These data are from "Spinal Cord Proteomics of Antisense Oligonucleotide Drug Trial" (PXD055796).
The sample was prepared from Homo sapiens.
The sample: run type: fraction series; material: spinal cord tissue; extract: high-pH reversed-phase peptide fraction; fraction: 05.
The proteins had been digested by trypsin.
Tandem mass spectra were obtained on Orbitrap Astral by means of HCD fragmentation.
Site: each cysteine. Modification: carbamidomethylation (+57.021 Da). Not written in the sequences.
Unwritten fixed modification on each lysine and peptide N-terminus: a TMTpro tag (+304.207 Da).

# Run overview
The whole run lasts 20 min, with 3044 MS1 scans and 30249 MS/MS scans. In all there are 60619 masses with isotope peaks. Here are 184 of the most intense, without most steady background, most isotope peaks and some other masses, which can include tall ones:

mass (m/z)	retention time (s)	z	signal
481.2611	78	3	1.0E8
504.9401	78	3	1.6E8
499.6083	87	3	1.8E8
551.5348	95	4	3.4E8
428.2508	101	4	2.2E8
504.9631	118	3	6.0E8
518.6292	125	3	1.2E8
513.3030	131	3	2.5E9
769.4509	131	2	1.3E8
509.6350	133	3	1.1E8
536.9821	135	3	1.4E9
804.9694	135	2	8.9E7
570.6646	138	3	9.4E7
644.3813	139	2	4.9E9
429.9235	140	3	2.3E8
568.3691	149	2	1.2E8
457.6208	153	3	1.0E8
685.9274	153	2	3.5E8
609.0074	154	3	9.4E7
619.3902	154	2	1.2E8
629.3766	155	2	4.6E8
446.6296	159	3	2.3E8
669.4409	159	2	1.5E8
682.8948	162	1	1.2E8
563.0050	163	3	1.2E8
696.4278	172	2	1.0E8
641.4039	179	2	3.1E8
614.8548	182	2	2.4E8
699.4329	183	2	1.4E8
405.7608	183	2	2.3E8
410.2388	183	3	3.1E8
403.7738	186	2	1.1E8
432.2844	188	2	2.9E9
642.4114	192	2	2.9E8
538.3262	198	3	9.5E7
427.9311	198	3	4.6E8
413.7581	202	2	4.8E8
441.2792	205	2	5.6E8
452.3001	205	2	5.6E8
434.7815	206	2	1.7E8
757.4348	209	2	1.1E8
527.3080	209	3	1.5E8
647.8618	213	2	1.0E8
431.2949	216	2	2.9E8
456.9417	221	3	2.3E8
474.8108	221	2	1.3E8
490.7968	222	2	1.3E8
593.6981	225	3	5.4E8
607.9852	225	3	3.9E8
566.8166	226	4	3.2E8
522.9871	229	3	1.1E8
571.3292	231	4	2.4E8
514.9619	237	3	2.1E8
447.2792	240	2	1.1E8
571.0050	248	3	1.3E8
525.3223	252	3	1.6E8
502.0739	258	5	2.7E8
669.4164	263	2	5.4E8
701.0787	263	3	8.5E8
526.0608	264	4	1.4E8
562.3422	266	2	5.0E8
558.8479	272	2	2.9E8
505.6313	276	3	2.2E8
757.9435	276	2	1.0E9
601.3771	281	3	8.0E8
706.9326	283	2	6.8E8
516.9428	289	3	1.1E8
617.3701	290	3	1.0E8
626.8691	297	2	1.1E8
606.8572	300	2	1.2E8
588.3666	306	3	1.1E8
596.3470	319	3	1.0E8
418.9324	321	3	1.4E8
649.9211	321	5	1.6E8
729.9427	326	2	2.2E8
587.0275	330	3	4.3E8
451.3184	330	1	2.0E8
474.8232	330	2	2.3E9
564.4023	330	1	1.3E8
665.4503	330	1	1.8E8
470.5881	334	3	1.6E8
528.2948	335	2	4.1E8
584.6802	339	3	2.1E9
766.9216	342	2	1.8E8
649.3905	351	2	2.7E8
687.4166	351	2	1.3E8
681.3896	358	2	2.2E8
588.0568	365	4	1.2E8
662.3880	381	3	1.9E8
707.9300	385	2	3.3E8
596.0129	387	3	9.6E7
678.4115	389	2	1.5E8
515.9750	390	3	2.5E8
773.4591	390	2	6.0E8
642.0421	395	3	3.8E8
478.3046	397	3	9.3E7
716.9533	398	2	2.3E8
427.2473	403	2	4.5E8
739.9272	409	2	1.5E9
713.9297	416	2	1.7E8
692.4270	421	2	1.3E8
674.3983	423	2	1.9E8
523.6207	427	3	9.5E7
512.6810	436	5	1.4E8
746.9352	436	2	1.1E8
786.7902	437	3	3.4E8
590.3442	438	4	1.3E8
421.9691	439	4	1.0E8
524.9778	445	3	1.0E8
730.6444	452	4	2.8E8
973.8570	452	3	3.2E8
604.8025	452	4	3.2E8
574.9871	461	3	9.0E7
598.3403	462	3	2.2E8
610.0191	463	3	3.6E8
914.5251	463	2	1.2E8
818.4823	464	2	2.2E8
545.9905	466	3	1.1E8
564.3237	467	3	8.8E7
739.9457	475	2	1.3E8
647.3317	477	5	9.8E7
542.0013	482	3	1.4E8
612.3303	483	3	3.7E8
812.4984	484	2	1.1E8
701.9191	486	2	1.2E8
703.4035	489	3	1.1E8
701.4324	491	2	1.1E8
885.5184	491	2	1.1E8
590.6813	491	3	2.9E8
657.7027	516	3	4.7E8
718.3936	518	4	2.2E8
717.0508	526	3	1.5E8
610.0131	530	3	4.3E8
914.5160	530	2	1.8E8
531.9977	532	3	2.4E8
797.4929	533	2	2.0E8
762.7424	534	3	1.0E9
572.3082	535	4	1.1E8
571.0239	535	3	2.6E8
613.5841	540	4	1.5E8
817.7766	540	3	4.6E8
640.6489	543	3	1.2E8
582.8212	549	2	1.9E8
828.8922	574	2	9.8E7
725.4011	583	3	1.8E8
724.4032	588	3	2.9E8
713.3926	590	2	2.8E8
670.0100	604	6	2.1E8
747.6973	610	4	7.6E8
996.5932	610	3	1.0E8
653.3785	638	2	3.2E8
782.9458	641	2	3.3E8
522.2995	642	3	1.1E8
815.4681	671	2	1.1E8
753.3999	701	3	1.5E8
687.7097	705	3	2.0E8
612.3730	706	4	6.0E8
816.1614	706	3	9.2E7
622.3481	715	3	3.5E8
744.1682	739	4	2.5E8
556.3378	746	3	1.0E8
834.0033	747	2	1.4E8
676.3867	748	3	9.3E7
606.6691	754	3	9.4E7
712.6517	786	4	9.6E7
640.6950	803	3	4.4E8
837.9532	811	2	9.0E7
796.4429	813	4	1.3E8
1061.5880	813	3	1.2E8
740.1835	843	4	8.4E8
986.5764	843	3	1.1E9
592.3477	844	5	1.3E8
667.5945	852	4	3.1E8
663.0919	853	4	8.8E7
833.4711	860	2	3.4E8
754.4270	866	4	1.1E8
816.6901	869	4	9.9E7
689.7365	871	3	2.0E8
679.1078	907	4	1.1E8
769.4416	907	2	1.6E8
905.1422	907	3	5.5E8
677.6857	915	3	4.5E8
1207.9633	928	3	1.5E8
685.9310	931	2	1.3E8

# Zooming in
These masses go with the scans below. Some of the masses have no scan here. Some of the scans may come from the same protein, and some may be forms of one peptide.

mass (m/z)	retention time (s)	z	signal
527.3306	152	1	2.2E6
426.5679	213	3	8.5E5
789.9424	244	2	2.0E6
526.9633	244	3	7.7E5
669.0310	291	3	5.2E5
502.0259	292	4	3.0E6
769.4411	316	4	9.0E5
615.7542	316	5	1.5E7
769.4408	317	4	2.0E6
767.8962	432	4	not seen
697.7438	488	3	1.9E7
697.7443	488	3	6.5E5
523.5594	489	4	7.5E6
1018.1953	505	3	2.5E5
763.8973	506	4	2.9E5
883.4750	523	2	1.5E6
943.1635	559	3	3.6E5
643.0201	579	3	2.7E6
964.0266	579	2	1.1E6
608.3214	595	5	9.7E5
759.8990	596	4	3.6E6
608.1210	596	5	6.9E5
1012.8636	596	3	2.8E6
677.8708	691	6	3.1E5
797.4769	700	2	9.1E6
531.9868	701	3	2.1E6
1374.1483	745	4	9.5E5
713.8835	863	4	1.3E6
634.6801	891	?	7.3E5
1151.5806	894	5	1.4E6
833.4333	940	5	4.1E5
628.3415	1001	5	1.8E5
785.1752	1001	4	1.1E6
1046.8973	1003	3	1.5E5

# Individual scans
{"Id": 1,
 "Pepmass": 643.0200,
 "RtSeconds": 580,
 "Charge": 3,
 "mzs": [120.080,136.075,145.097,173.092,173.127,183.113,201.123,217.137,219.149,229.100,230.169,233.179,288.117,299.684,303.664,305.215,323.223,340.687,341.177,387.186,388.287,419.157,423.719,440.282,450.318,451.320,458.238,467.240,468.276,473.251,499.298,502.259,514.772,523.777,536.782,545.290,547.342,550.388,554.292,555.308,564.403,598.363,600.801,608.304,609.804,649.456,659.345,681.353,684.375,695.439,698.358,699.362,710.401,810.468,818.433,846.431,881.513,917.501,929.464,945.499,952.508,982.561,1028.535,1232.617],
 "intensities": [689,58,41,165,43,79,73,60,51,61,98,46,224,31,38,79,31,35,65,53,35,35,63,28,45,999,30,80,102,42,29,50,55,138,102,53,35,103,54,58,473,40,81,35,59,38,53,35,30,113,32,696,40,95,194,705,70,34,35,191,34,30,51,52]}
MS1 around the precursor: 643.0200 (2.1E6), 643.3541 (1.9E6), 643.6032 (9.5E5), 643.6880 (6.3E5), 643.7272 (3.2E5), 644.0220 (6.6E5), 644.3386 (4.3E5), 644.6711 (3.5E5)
Peptide: YSSGFVTADMIK (0.99)
Protein: NADH-cytochrome b5 reductase 2 (CYB5R2, Q6BCY4)
Annotation:
  120.080 F immonium
  136.075 Y immonium
  145.097 int. TA-CO
  173.092 int. TA
  173.127 int. VT-CO
  183.113 int. VT-H2O
  201.123 int. VT
  288.117 int. TAD
  305.215 tag ion
  387.186 int. VTAD
  419.157 int. TADM
  440.282 a1
  451.320 y1
  468.276 b1
  555.308 b2
  564.403 y2
  681.353 b4-H2O
  695.439 y3
  699.362 b4
  810.468 y4
  818.433 a5
  846.431 b5
  881.513 y5
  917.501 a6
  945.499 b6
  982.561 y6
  1028.535 b7-H2O
  1232.617 b9

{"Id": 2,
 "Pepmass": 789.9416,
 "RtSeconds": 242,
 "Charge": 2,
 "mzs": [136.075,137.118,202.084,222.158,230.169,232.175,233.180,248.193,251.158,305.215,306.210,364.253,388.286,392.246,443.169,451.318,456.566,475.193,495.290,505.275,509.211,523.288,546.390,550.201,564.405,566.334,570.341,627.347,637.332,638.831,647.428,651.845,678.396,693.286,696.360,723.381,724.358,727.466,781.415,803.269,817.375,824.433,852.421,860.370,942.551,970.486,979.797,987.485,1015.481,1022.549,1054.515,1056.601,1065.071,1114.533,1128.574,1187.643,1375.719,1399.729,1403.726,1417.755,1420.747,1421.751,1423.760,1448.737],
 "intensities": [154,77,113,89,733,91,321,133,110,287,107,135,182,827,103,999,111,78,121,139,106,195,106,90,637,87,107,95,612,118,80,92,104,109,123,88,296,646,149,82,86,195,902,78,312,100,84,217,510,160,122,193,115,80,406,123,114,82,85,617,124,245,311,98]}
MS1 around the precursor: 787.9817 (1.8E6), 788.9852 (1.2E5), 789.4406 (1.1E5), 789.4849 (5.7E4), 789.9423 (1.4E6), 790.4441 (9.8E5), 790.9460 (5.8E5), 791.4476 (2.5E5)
Peptide: SMNSQYLK (0.99)
Protein: Lysosomal protective protein (CTSA, P10619)
Annotation:
  136.075 Y immonium
  202.084 int. NS
  305.215 tag ion
  364.253 a1
  392.246 b1
  451.318 y1
  495.290 a2
  505.275 b2-H2O
  523.288 b2
  546.390 y2-H2O
  564.405 y2
  637.332 b3
  724.358 b4
  727.466 y3
  852.421 b5
  942.551 y5
  987.485 a6
  1015.481 b6
  1056.601 y6
  1128.574 b7
  1187.643 y7

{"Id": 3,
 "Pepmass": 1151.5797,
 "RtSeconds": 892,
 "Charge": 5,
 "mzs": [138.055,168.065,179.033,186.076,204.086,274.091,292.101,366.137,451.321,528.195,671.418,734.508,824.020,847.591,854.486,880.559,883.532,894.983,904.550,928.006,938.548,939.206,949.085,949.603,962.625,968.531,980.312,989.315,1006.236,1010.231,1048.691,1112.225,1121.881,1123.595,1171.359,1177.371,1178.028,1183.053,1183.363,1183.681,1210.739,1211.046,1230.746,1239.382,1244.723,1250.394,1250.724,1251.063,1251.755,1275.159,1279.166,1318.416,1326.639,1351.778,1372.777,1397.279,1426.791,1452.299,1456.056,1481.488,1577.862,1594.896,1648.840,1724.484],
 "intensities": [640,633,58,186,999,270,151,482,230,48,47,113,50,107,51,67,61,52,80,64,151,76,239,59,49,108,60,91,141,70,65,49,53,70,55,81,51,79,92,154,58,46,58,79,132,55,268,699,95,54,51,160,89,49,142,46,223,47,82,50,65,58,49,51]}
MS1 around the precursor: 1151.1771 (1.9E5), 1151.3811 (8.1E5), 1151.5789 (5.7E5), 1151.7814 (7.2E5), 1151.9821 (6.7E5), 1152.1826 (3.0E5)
Peptide: QLVEIEKVVLHPN[+2204.7724]YSQVDIGLIK picked at isotope +2 (0.90)
Protein: Haptoglobin (HP, P00738)
Annotation:
  138.055 oxonium HexNAc fragment
  168.065 oxonium HexNAc-2H2O
  186.076 oxonium HexNAc-H2O
  204.086 oxonium HexNAc
  274.091 oxonium NeuAc-H2O
  292.101 oxonium NeuAc
  366.137 oxonium HexHexNAc
  451.321 y1
  528.195 oxonium Hex2HexNAc
  734.508 y4
  824.020 b9^2+
  847.591 y5
  880.559 b10^2+
  938.548 b19^3+
  949.085 b11^2+
  962.625 y6
  1183.053 Y0^3+
  1250.724 Y1^3+
  1251.063 Y1^3+ isotope
  1318.416 Y2^3+
  1426.791 b20-H2O^2+

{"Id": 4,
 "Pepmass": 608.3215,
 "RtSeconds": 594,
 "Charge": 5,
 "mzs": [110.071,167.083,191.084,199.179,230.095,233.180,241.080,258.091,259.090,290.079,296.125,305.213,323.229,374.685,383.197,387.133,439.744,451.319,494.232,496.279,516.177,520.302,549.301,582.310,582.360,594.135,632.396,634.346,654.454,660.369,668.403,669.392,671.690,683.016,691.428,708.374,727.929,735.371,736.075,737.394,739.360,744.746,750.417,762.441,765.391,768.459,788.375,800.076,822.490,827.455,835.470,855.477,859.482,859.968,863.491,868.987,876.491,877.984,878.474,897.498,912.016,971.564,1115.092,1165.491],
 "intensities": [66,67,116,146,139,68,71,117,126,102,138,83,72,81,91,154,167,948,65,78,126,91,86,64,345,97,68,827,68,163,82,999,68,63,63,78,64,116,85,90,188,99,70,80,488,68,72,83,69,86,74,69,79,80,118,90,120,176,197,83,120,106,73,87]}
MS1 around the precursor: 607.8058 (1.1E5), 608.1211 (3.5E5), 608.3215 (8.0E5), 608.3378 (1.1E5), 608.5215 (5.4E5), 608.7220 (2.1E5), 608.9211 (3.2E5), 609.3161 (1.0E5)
Peptide: AGSNMLLIGVHGPTTPCEEVSMK picked at isotope +1 (0.90)
Protein: Filamin-B (FLNB, O75369)
Annotation:
  110.071 H immonium
  230.095 int. PC-CO
  241.080 int. EE-H2O
  258.091 int. PC
  259.090 int. EE
  290.079 int. CE
  305.213 tag ion
  387.133 int. PCE
  451.319 y1
  516.177 int. PCEE
  520.302 b3
  582.360 y2
  634.346 b4
  669.392 y3
  737.394 a5
  765.391 b5
  768.459 y4
  878.474 b6
  897.498 y5

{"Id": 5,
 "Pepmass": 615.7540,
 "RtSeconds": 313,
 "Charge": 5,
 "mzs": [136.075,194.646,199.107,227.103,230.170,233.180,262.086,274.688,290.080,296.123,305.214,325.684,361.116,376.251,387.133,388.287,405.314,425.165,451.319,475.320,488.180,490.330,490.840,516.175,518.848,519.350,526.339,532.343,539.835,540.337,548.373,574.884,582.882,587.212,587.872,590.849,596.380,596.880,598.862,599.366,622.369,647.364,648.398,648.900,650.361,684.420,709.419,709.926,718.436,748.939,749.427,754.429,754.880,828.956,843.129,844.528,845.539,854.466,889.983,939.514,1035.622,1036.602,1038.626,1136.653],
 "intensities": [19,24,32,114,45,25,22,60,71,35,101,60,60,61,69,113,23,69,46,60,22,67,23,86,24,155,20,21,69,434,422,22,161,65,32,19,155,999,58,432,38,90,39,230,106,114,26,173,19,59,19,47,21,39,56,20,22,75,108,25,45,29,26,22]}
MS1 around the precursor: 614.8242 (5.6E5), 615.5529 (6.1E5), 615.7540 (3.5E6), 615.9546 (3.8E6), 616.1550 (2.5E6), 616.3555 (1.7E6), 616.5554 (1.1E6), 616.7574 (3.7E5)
Peptide: AVGDKLPECEAVCGKPK (0.99)
Protein: Haptoglobin (HP, P00738) (or a close relative)
Annotation:
  199.107 int. PE-CO
  227.103 int. PE
  262.086 int. EC-CO
  274.688 y2^2+
  290.080 int. EC
  305.214 tag ion
  361.116 int. CEA
  376.251 b1
  387.133 int. PEC
  451.319 y1
  475.320 b2
  490.330 int. GK
  490.840 y3^2+
  516.175 int. PECE
  519.350 y4^2+
  532.343 b3
  540.337 b5^2+
  548.373 y2
  587.212 int. PECEA
  587.872 b6-H2O^2+
  590.849 y5-NH3^2+
  596.880 b6^2+
  599.366 y5^2+
  647.364 b4
  648.900 y6^2+
  650.361 int. CGK
  684.420 y7^2+
  709.926 b8^2+
  718.436 int. GDKL
  748.939 y8^2+
  749.427 int. VCGK
  828.956 y9^2+
  843.129 b15^3+
  854.466 b10^2+
  889.983 b11^2+
  939.514 b12^2+

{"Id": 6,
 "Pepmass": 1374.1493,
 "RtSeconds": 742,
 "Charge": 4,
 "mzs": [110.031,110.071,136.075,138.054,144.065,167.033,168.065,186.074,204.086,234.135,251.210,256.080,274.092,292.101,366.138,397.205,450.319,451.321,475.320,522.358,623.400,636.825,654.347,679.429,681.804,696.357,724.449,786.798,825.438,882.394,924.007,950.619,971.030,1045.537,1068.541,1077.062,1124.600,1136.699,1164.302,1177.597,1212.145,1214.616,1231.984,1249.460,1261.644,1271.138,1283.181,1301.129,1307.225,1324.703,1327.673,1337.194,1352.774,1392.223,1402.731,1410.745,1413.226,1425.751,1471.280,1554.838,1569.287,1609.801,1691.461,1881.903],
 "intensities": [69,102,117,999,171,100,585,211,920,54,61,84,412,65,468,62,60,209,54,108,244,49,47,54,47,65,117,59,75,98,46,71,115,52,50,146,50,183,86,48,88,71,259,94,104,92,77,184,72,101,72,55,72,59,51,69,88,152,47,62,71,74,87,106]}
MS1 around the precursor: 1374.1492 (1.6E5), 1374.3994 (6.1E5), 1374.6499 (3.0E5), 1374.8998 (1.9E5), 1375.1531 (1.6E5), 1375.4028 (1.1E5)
Peptide: MVSHHN[+2204.7724]LTTGATLINEQWLLTTAK picked at isotope +1 (0.90)
Protein: Haptoglobin (HP, P00738) (or a close relative)
Annotation:
  110.071 H immonium
  138.054 oxonium HexNAc fragment
  144.065 oxonium HexNAc fragment
  168.065 oxonium HexNAc-2H2O
  186.074 oxonium HexNAc-H2O
  204.086 oxonium HexNAc
  274.092 oxonium NeuAc-H2O
  292.101 oxonium NeuAc
  366.138 oxonium HexHexNAc
  451.321 y1
  522.358 y2
  623.400 y3
  654.347 b9-H2O^2+
  724.449 y4
  825.438 b13-H2O^2+
  950.619 y6
  1136.699 y7
  1164.302 Y1^3+
  1231.984 Y2^3+
  1324.703 b21-NH3^2+
  1410.745 b23-NH3^2+

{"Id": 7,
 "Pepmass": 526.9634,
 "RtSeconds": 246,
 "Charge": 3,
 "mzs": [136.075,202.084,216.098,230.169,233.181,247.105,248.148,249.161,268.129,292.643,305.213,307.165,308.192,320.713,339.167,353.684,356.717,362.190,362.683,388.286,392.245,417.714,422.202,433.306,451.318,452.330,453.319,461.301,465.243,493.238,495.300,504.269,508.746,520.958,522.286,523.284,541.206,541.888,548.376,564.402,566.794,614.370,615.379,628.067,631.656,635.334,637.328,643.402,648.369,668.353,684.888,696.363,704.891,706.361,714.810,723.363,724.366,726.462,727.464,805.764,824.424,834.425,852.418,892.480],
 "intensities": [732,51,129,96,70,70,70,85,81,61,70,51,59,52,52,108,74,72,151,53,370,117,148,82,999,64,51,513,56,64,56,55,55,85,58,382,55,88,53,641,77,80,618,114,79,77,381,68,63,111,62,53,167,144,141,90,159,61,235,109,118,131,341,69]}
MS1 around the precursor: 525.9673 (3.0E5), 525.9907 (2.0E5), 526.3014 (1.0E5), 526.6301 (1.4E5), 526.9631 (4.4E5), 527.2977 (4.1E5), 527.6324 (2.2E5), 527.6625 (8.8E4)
Same neutral mass as scan 2, at another charge and at about the same time. The peaks in common include scan 2's b1, b2, b3, b4, b5, y1, y2 and y3.
Peptide: SMNSQYLK (0.99)
Protein: Lysosomal protective protein (CTSA, P10619)
Annotation:
  136.075 Y immonium
  202.084 int. NS
  216.098 int. SQ
  305.213 tag ion
  392.245 b1
  433.306 y1-H2O
  451.318 y1
  520.958 prec-H2O^3+
  523.284 b2
  564.402 y2
  637.328 b3
  696.363 a4
  724.366 b4
  727.464 y3
  824.424 a5
  852.418 b5

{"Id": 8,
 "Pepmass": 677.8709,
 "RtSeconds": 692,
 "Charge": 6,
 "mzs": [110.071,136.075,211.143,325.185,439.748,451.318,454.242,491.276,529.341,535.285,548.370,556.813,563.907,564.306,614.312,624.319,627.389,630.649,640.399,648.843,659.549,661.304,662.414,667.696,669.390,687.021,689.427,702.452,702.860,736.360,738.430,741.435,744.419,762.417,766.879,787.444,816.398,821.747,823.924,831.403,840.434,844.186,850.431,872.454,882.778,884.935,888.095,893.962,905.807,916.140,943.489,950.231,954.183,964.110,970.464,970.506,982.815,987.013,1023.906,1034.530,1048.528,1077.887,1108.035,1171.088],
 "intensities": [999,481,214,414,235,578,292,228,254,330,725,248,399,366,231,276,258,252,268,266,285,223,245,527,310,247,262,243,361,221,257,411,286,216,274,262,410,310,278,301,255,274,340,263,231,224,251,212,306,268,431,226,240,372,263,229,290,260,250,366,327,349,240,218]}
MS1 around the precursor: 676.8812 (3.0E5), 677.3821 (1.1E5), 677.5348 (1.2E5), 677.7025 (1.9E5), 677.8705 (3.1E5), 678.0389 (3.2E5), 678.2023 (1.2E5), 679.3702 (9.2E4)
Peptide: IWHHTFYNELRVAPEEHPTLLTEAPLNPK picked at isotope +1 (0.55); else none of these (0.45)
Protein: Actin, alpha skeletal muscle (ACTA1, P68133) (or a close relative), if the peptide is right
Annotation:
  110.071 H immonium
  136.075 Y immonium
  439.748 b4^2+
  451.318 y1
  548.370 y2
  662.414 y3
  741.435 b3
  766.879 b9^2+

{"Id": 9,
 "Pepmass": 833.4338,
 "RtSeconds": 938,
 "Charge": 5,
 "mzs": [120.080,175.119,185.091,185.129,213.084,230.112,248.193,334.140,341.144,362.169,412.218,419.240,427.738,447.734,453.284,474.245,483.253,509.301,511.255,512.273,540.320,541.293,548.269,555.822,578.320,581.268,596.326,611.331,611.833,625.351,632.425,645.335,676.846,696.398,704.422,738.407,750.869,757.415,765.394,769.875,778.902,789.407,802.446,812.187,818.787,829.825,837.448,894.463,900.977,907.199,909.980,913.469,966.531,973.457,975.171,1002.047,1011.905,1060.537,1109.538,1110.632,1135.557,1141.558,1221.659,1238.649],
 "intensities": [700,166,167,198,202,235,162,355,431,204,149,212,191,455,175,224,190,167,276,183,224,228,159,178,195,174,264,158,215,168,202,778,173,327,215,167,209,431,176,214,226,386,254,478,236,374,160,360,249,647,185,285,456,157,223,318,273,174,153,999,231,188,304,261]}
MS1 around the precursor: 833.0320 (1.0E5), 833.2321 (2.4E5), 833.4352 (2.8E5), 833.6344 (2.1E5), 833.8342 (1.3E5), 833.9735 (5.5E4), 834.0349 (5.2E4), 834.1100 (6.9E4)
Peptide: FGSTRGAGTVFDAFPDQ[+0.9840]VAIQLNDTHPALAIPELMR picked at isotope +2 (0.50); else FGSTRGAGTVFDAFPDQVAIQLNDTHPALAIPELMR picked at isotope +3 (0.10); else FGSTRGAGTVFDAFPDQVAIQLN[+0.9840]DTHPALAIPELMR picked at isotope +2 (0.10); else FGSTRGAGTVFDAFPDQVAIQ[+0.9840]LNDTHPALAIPELMR picked at isotope +2 (0.05); else none of these (0.25)
Protein: Glycogen phosphorylase, liver form (PYGL, P06737), if the peptide is right
Annotation, taking the likeliest candidate:
  120.080 F immonium
  175.119 y1
  230.112 int. AGT
  334.140 int. FDA
  362.169 int. VFD
  419.240 y3
  509.301 b2
  555.822 y10^2+
  578.320 b3-H2O
  596.326 b3
  611.331 b10-NH3^2+
  611.833 b10-NH3^2+ isotope
  645.335 y5
  789.407 y14^2+
  837.448 y15-NH3^2+
  900.977 y16-H2O^2+
  909.980 y16^2+
  966.531 y17^2+
  975.171 y26^3+
  1002.047 y18^2+
  1110.632 y10
  1221.659 b10-NH3

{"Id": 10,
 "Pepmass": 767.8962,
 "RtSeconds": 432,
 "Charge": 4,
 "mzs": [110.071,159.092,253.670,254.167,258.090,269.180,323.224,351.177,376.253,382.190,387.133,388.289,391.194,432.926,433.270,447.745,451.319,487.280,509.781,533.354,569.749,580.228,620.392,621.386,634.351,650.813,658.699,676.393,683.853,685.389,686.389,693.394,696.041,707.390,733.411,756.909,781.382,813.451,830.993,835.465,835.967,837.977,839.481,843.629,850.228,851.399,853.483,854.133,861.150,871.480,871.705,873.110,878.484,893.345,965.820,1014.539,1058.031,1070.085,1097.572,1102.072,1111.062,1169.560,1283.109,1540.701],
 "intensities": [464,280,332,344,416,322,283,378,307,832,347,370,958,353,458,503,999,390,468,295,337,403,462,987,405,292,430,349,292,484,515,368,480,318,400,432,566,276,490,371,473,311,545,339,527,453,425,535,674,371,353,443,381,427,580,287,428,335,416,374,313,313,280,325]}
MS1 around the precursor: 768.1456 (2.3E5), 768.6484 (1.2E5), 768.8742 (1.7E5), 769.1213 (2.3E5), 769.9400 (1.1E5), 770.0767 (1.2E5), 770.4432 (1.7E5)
Peptide: AGSNM[+15.9949]LLIGVHGPTTPCEEVSM[+15.9949]K (0.90)
Protein: Filamin-B (FLNB, O75369)
Annotation:
  110.071 H immonium
  376.253 b1
  433.270 b2
  451.319 y1
  621.386 y3-CH4SO
  634.351 b4
  685.389 y3
  707.390 b11^2+
  781.382 b5

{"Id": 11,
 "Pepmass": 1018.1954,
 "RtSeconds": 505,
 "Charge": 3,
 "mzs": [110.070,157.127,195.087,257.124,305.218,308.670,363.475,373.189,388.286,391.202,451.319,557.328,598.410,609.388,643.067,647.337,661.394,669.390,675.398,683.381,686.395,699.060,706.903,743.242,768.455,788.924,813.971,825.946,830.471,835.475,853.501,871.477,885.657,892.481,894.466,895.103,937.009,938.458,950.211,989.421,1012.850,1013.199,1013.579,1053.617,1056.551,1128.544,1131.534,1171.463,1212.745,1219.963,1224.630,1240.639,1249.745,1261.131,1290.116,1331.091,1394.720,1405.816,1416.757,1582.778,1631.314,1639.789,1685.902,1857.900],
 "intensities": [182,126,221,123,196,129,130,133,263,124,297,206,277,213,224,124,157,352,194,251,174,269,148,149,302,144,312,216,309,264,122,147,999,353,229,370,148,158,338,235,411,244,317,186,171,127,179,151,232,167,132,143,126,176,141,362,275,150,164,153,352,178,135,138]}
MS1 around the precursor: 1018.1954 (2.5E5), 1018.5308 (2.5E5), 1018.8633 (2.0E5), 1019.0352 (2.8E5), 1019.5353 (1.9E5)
Peptide: AGSNM[+15.9949]LLIGVHGPTTPCEEVSMK (0.90)
Protein: Filamin-B (FLNB, O75369)
Annotation:
  110.070 H immonium
  451.319 y1
  669.390 y3
  768.455 y4
  825.946 b14-H2O^2+
  830.471 b6-CH4SO
  894.466 b6
  938.458 y14^2+
  1582.778 y11
  1639.789 y12
  1857.900 y14-H2O

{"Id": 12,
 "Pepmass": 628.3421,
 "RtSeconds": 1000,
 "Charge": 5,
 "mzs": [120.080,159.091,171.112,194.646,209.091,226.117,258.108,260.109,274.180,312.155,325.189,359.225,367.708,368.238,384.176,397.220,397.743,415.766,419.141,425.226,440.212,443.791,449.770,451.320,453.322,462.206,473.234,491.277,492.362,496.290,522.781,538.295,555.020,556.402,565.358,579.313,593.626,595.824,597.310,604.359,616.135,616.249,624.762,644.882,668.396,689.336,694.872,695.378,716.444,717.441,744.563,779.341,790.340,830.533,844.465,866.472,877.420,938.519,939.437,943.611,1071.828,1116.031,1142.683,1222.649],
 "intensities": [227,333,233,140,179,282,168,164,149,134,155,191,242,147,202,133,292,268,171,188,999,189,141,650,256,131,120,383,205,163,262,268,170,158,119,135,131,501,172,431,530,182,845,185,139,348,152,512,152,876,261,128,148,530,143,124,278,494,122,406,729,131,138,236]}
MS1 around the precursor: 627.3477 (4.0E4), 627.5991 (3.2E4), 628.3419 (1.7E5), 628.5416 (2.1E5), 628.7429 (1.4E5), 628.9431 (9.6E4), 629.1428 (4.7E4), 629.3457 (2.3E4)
Peptide: GEILLLECFAEGLPTPQVDWNK (0.99)
Protein: Neural cell adhesion molecule L1-like protein (CHL1, O00533)
Annotation:
  120.080 F immonium
  159.091 W immonium
  258.108 int. AEG
  367.708 y3-NH3^2+
  425.226 y4-NH3^2+
  440.212 int. PQVD
  451.320 y1
  491.277 b2
  538.295 y6-H2O^2+
  565.358 y2
  595.824 y7^2+
  604.359 b3
  694.872 y9^2+
  717.441 b4
  830.533 b5
  844.465 y12^2+
  866.472 y4
  943.611 b6

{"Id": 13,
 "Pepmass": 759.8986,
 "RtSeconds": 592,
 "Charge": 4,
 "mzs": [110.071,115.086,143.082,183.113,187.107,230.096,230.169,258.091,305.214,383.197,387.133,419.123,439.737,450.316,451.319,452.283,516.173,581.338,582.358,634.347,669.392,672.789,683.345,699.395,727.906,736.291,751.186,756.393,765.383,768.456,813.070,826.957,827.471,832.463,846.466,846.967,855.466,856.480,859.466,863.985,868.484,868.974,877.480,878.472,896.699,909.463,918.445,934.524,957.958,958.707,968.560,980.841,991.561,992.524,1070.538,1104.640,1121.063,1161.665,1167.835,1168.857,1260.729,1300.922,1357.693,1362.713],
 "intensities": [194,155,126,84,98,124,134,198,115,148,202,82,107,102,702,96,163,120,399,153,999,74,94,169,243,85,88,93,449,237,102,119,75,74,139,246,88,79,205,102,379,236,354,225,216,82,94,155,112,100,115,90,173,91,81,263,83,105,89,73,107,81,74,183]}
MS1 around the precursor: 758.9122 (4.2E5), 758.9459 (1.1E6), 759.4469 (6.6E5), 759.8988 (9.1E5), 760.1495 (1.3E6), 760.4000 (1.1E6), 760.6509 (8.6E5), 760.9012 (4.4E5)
Against scan 11, the neutral mass is about 16.00 Da lighter. Shared peaks include that scan's y1, y3 and y4. Moved by the same mass: that scan's b6 to 878.472.
Peptide: AGSNMLLIGVHGPTTPCEEVSMK (0.99)
Protein: Filamin-B (FLNB, O75369)
Annotation:
  110.071 H immonium
  187.107 int. VS
  230.096 int. PC-CO
  258.091 int. PC
  305.214 tag ion
  387.133 int. PCE
  419.123 int. CEE
  451.319 y1
  516.173 int. PCEE
  582.358 y2
  634.347 b4
  669.392 y3
  699.395 b11^2+
  727.906 b12^2+
  765.383 b5
  768.456 y4
  826.957 b14^2+
  868.484 b15-H2O^2+
  868.974 b15-NH3^2+
  877.480 b15^2+
  878.472 b6
  957.958 y15-H2O^2+
  991.561 b7
  1070.538 b18^2+
  1104.640 b8
  1161.665 b9
  1260.729 b10

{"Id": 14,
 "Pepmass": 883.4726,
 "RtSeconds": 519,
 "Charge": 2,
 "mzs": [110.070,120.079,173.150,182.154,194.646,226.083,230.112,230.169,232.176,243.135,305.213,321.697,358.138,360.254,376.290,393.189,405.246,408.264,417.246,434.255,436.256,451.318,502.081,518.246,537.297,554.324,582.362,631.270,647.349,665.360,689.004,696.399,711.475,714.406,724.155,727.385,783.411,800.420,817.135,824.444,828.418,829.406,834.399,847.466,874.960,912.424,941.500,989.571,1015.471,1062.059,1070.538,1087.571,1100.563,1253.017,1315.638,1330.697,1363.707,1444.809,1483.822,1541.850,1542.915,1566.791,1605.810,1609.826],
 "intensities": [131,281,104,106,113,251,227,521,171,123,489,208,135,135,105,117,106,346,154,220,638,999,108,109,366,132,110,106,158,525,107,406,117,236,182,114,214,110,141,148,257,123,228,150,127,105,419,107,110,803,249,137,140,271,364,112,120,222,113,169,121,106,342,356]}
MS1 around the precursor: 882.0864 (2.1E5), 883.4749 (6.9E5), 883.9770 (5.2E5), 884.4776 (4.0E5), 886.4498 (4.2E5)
Peptide: MTQYLENMK (0.99)
Protein: NADH-cytochrome b5 reductase 2 (CYB5R2, Q6BCY4)
Annotation:
  305.213 tag ion
  408.264 a1
  436.256 b1
  451.318 y1
  537.297 b2
  582.362 y2
  647.349 b3-H2O
  665.360 b3
  696.399 y3
  800.420 a4
  828.418 b4
  874.960 prec-NH3^2+
  941.500 b5
  1070.538 b6
  1315.638 b8
  1330.697 y8

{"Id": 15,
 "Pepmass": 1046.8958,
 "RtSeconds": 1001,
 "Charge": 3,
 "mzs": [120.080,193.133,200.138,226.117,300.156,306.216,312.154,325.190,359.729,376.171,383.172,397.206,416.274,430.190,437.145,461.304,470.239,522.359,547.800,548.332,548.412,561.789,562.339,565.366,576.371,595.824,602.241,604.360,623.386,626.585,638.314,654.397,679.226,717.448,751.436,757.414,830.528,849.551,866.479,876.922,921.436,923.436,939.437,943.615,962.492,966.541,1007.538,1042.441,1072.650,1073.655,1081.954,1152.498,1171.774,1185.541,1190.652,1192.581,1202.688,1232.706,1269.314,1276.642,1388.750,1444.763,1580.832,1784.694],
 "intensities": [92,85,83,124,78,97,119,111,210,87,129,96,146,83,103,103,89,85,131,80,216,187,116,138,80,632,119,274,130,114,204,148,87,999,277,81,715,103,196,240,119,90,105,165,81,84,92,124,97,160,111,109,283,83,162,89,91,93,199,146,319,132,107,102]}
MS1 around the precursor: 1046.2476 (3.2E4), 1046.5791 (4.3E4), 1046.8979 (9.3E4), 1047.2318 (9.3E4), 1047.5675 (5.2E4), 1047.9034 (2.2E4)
Peptide: GEILLLECFAEGLPTPQVDWNK picked at isotope +1 (0.99)
Protein: Neural cell adhesion molecule L1-like protein (CHL1, O00533)
Annotation:
  120.080 F immonium
  226.117 int. PQ
  300.156 int. EGL
  397.206 int. EGLP
  548.332 y2-NH3
  565.366 y2
  576.371 a3
  595.824 y7^2+
  604.360 b3
  638.314 int. PTPQVD
  717.448 b4
  751.436 y3
  830.528 b5
  866.479 y4
  943.615 b6
  1072.650 b7
  1073.655 b7 isotope
  1190.652 y7
  1232.706 b8
  1388.750 y9

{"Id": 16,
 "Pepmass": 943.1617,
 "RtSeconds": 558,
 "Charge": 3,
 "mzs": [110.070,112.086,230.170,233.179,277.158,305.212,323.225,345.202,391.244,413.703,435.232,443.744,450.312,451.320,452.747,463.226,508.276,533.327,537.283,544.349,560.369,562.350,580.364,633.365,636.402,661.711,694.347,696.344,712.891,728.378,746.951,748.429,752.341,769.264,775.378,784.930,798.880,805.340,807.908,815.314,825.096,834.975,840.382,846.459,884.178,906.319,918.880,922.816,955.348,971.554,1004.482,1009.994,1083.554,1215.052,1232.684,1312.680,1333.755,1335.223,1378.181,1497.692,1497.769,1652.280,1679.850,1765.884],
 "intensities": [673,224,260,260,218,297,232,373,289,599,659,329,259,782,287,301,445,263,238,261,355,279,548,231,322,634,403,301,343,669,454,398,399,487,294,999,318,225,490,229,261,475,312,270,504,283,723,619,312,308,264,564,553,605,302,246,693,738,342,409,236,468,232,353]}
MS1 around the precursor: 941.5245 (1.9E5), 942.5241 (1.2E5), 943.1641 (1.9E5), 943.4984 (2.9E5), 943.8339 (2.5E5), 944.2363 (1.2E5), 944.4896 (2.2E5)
Peptide: GEVWQLLAGCHNNDHLVEK (0.60); else none of these (0.40)
Protein: Rab GTPase-activating protein 1 (RABGAP1, Q9Y3P9), if the peptide is right
Annotation:
  110.070 H immonium
  305.212 tag ion
  451.320 y1
  562.350 a3
  580.364 y2
  1009.994 b15-NH3^2+
  1679.850 y12-H2O
  1765.884 b13-H2O

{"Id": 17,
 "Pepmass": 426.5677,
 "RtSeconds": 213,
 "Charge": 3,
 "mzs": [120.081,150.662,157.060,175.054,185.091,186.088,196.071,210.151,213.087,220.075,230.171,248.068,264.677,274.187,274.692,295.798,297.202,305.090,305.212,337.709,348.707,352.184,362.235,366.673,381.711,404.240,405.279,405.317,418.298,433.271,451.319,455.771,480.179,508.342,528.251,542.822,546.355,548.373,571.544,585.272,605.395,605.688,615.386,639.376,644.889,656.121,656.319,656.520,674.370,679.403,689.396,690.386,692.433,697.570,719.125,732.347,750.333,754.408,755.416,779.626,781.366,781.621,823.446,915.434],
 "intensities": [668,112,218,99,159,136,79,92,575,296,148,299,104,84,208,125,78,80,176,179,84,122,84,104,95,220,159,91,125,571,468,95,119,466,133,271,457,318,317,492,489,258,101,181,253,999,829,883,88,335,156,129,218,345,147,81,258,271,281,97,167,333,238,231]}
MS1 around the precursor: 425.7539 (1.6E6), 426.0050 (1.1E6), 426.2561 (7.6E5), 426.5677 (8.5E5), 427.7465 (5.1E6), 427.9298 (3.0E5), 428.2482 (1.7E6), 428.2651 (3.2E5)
Peptide: GALFGAN[-17.0265]ANR (0.25); else GALFGANAN[-17.0265]R (0.25); else none of these (0.50)
Protein: V-type proton ATPase subunit E 1 (ATP6V1E1, P36543), if the peptide is right
Annotation, taking the likeliest candidate:
  120.081 F immonium
  305.212 tag ion
  362.235 b1
  366.673 y7^2+
  405.279 a2
  433.271 b2
  528.251 y5
  546.355 b3
  585.272 y6
  732.347 y7

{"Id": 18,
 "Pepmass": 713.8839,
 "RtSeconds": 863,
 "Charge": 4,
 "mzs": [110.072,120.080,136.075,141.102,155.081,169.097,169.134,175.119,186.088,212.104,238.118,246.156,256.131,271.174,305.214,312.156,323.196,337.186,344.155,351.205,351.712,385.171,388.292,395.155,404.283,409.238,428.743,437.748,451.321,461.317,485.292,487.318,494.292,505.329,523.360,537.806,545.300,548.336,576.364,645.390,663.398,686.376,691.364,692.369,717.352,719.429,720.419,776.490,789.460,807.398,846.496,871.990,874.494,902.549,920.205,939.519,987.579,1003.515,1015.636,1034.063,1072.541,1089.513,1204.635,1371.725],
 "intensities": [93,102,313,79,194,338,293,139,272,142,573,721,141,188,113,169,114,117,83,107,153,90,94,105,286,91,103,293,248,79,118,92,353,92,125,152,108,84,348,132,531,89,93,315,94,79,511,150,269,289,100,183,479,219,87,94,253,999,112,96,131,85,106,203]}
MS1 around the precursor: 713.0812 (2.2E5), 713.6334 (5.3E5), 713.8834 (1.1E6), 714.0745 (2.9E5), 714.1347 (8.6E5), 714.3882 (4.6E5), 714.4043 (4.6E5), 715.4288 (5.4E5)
Peptide: VTASGPGLSSYGVPASLPVDFAIDAR picked at isotope +1 (0.99)
Protein: Filamin-B (FLNB, O75369)
Annotation:
  120.080 F immonium
  136.075 Y immonium
  141.102 int. PA-CO
  155.081 int. GP
  169.097 int. PA
  175.119 y1
  212.104 int. GPG
  238.118 int. PAS-H2O
  246.156 y2
  256.131 int. PAS
  305.214 tag ion
  312.156 int. PVD
  344.155 y3-NH3
  395.155 int. SSYG
  404.283 b1
  487.318 b2-H2O
  505.329 b2
  545.300 y5
  576.364 b3
  645.390 b4-H2O
  663.398 b4
  692.369 y6
  720.419 b5
  807.398 y7
  846.496 a7
  874.494 b7
  987.579 b8
  1003.515 y9
  1371.725 y13

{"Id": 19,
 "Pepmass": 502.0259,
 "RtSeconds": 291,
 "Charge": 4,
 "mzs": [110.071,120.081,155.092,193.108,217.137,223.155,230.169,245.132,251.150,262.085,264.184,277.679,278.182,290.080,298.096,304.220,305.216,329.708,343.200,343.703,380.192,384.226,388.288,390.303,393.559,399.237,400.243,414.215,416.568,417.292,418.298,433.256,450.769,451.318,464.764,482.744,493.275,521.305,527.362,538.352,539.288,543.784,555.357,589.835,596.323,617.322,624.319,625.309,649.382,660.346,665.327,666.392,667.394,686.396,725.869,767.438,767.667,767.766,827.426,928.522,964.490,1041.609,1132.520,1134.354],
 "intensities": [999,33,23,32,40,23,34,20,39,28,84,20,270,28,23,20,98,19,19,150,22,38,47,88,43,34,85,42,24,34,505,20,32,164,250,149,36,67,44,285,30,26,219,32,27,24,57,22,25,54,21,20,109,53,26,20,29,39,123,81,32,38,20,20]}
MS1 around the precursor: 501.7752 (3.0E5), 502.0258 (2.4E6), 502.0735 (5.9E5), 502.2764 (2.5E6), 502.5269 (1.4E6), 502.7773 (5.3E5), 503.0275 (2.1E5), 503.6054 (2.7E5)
Peptide: LHMLELHCESK (0.99)
Protein: Neural cell adhesion molecule L1-like protein (CHL1, O00533)
Annotation:
  110.071 H immonium
  217.137 int. ML-CO
  223.155 int. LH-CO
  245.132 int. ML
  251.150 int. LH
  262.085 int. CE-CO
  278.182 b2^2+
  290.080 int. CE
  298.096 int. HC
  305.216 tag ion
  343.703 b3^2+
  380.192 int. ELH
  390.303 a1
  393.559 b7^3+
  400.243 b4^2+
  414.215 y4^2+
  418.298 b1
  451.318 y1
  464.764 b5^2+
  482.744 y5^2+
  493.275 int. LELH
  521.305 b6^2+
  527.362 a2
  538.352 y2
  539.288 y6^2+
  555.357 b2
  589.835 b7^2+
  649.382 y3-H2O
  660.346 y8^2+
  667.394 y3
  686.396 b3
  725.869 y9^2+
  827.426 y4
  928.522 b5
  964.490 y5
  1041.609 b6

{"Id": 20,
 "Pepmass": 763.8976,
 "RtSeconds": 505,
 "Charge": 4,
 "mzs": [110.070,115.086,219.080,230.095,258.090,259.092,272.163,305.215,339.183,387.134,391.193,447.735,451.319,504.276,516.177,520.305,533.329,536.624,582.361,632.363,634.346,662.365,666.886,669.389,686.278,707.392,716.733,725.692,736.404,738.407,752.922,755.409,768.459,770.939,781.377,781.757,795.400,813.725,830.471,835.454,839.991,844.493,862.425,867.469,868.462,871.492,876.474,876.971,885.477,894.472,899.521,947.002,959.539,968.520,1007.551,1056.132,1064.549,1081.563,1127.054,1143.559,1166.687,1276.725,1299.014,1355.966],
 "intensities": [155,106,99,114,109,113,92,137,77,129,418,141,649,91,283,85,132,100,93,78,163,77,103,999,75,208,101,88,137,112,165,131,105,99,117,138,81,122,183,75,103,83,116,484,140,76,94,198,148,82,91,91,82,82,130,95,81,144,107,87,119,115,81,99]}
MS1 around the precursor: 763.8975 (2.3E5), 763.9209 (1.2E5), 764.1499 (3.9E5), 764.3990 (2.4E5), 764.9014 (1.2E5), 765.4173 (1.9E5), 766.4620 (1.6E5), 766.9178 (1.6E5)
The same neutral mass as scan 11, at another charge and at about the same time. Recurring here: that scan's b6, y1, y3 and y4.
Peptide: AGSNM[+15.9949]LLIGVHGPTTPCEEVSMK (0.99)
Protein: Filamin-B (FLNB, O75369)
Annotation:
  110.070 H immonium
  305.215 tag ion
  387.134 int. PCE
  451.319 y1
  516.177 int. PCEE
  520.305 b3
  582.361 y2
  634.346 b4
  669.389 y3
  686.278 int. PTTPCE
  707.392 b11^2+
  768.459 y4
  781.377 b5
  830.471 b6-CH4SO
  876.971 b15-NH3^2+
  885.477 b15^2+
  894.472 b6
  1007.551 b7
  1276.725 b10

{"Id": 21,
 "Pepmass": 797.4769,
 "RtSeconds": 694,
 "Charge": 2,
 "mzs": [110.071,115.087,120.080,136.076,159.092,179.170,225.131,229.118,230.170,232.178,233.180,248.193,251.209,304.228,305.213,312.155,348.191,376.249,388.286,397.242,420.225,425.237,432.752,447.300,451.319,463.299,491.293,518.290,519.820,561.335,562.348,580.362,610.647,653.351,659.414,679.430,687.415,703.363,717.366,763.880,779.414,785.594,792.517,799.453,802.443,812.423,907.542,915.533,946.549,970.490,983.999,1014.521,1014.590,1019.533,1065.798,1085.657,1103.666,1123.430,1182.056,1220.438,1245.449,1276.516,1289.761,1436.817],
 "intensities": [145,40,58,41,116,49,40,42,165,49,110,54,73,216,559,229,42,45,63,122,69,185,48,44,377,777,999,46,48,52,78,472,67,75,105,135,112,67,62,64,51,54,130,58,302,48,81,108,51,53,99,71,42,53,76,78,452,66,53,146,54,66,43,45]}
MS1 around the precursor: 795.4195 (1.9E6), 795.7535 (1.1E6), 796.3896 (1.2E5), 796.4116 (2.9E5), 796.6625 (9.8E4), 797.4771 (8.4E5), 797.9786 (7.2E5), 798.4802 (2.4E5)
Peptide: WPVDLVEK (0.99)
Protein: Glycogen phosphorylase, liver form (PYGL, P06737)
Annotation:
  159.092 W immonium
  229.118 int. DL
  305.213 tag ion
  312.155 int. PVD
  425.237 int. PVDL
  451.319 y1
  463.299 a1
  491.293 b1
  562.348 y2-H2O
  580.362 y2
  653.351 int. PVDLVE
  659.414 a3
  679.430 y3
  687.415 b3
  792.517 y4
  802.443 b4
  907.542 y5
  915.533 b5
  1014.590 b6
  1085.657 y7-H2O
  1103.666 y7

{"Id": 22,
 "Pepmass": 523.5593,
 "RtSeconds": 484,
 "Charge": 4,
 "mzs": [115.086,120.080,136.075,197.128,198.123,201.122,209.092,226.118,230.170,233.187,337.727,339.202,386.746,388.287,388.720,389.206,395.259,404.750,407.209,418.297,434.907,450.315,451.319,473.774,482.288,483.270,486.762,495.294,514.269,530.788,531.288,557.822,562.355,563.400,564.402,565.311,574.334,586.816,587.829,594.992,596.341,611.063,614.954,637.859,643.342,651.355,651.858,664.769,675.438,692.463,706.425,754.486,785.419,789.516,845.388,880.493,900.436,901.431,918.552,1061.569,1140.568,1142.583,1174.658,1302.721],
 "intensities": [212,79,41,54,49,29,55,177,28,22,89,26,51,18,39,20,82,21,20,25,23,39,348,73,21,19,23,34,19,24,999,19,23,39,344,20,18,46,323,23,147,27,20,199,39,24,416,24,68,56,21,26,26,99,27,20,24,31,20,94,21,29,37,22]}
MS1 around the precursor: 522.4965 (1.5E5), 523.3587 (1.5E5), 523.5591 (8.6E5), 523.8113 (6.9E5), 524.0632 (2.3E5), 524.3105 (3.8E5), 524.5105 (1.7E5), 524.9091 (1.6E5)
Peptide: RWEVADLQPQLK (0.99)
Protein: Cytochrome b-c1 complex subunit 2, mitochondrial (UQCRC2, P22695)
Annotation:
  198.123 int. QP-CO
  226.118 int. QP
  339.202 int. LQP
  386.746 y4-NH3^2+
  388.720 b3^2+
  395.259 y4^2+
  451.319 y1
  473.774 b5^2+
  531.288 b6^2+
  564.402 y2
  587.829 b7^2+
  643.342 b8-NH3^2+
  651.858 b8^2+
  675.438 y3-NH3
  692.463 y3
  789.516 y4
  1061.569 b6
  1174.658 b7
  1302.721 b8

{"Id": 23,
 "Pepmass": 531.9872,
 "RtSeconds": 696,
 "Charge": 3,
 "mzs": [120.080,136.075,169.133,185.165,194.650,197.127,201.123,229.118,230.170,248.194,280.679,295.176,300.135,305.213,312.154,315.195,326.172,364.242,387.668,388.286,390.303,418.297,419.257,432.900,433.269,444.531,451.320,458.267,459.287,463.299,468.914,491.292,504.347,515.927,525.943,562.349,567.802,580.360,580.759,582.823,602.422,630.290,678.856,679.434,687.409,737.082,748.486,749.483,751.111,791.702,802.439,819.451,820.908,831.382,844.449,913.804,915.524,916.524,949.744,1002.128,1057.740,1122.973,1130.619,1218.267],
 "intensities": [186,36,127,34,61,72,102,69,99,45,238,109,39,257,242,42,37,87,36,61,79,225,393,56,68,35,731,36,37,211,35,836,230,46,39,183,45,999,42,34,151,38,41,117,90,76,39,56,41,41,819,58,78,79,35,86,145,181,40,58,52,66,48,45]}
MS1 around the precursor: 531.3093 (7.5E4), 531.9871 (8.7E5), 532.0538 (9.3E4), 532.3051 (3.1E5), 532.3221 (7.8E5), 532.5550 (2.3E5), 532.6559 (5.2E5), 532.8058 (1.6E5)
Same neutral mass as scan 21, at another charge and at about the same time. The peaks in common include that scan's b1, b3, b4, b5, y1, y2 and y3.
Peptide: WPVDLVEK (0.99)
Protein: Glycogen phosphorylase, liver form (PYGL, P06737)
Annotation:
  169.133 int. PV-CO
  197.127 int. PV
  201.123 int. DL-CO
  229.118 int. DL
  305.213 tag ion
  312.154 int. PVD
  451.320 y1
  463.299 a1
  491.292 b1
  562.349 y2-H2O
  580.360 y2
  679.434 y3
  687.409 b3
  802.439 b4
  915.524 b5

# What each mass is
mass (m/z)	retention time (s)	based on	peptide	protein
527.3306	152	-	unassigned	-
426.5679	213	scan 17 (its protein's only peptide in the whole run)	GALFGAN[-17.0265]ANR (only a guess)	ATP6V1E1, if the peptide is right (rests on one peptide)
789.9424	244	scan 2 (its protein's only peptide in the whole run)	SMNSQYLK	CTSA (rests on one peptide)
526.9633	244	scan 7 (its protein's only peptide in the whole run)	SMNSQYLK	CTSA (rests on one peptide)
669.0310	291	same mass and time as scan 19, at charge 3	LHMLELHCESK	CHL1
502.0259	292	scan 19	LHMLELHCESK	CHL1
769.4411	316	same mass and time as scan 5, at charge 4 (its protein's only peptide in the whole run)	AVGDKLPECEAVCGKPK	HP (or a close relative) (rests on one peptide)
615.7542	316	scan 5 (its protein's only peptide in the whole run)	AVGDKLPECEAVCGKPK	HP (or a close relative) (rests on one peptide)
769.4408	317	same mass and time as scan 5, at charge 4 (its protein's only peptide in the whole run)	AVGDKLPECEAVCGKPK	HP (or a close relative) (rests on one peptide)
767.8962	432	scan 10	AGSNM[+15.9949]LLIGVHGPTTPCEEVSM[+15.9949]K	FLNB
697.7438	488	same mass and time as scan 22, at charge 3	RWEVADLQPQLK	UQCRC2
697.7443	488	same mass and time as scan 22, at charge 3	RWEVADLQPQLK	UQCRC2
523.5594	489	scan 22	RWEVADLQPQLK	UQCRC2
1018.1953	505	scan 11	AGSNM[+15.9949]LLIGVHGPTTPCEEVSMK	FLNB
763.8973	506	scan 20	AGSNM[+15.9949]LLIGVHGPTTPCEEVSMK	FLNB
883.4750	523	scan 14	MTQYLENMK	CYB5R2
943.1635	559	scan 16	GEVWQLLAGCHNNDHLVEK (uncertain)	RABGAP1, if the peptide is right
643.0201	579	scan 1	YSSGFVTADMIK	CYB5R2
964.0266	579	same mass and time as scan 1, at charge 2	YSSGFVTADMIK	CYB5R2
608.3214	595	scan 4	AGSNMLLIGVHGPTTPCEEVSMK picked at isotope +1	FLNB
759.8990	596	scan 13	AGSNMLLIGVHGPTTPCEEVSMK	FLNB
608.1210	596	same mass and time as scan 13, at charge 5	AGSNMLLIGVHGPTTPCEEVSMK	FLNB
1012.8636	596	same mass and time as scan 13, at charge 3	AGSNMLLIGVHGPTTPCEEVSMK	FLNB
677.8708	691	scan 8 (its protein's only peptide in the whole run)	IWHHTFYNELRVAPEEHPTLLTEAPLNPK picked at isotope +1 (uncertain)	ACTA1 (or a close relative), if the peptide is right (rests on one peptide)
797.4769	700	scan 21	WPVDLVEK	PYGL
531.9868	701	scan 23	WPVDLVEK	PYGL
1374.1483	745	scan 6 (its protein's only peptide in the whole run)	MVSHHN[+2204.7724]LTTGATLINEQWLLTTAK picked at isotope +1	HP (or a close relative) (rests on one peptide)
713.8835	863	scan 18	VTASGPGLSSYGVPASLPVDFAIDAR picked at isotope +1	FLNB
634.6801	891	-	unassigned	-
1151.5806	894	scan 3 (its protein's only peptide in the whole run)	QLVEIEKVVLHPN[+2204.7724]YSQVDIGLIK picked at isotope +2	HP (rests on one peptide)
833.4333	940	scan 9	FGSTRGAGTVFDAFPDQ[+0.9840]VAIQLNDTHPALAIPELMR picked at isotope +2 (uncertain)	PYGL, if the peptide is right
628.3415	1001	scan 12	GEILLLECFAEGLPTPQVDWNK	CHL1
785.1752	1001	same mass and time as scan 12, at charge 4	GEILLLECFAEGLPTPQVDWNK	CHL1
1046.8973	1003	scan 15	GEILLLECFAEGLPTPQVDWNK picked at isotope +1	CHL1

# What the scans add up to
- Scans 1 and 14: 2 peptides of NADH-cytochrome b5 reductase 2 (CYB5R2, Q6BCY4). These scans cover residues 102-110 and 223-234 of its 276 residues.
- Scans 3, 5 and 6: 3 peptides of Haptoglobin (HP, P00738). These scans cover residues 137-153, 179-202 and 229-251 of its 406 residues. 2 of the peptides could also come from a close relative.
- Scans 4, 10, 11, 13, 18 and 20: 2 peptides of Filamin-B (FLNB, O75369). These scans cover residues 1520-1545 and 2540-2562 of its 2602 residues.
- Scans 12, 15 and 19: 2 peptides of Neural cell adhesion molecule L1-like protein (CHL1, O00533). These scans cover residues 255-276 and 529-539 of its 1208 residues.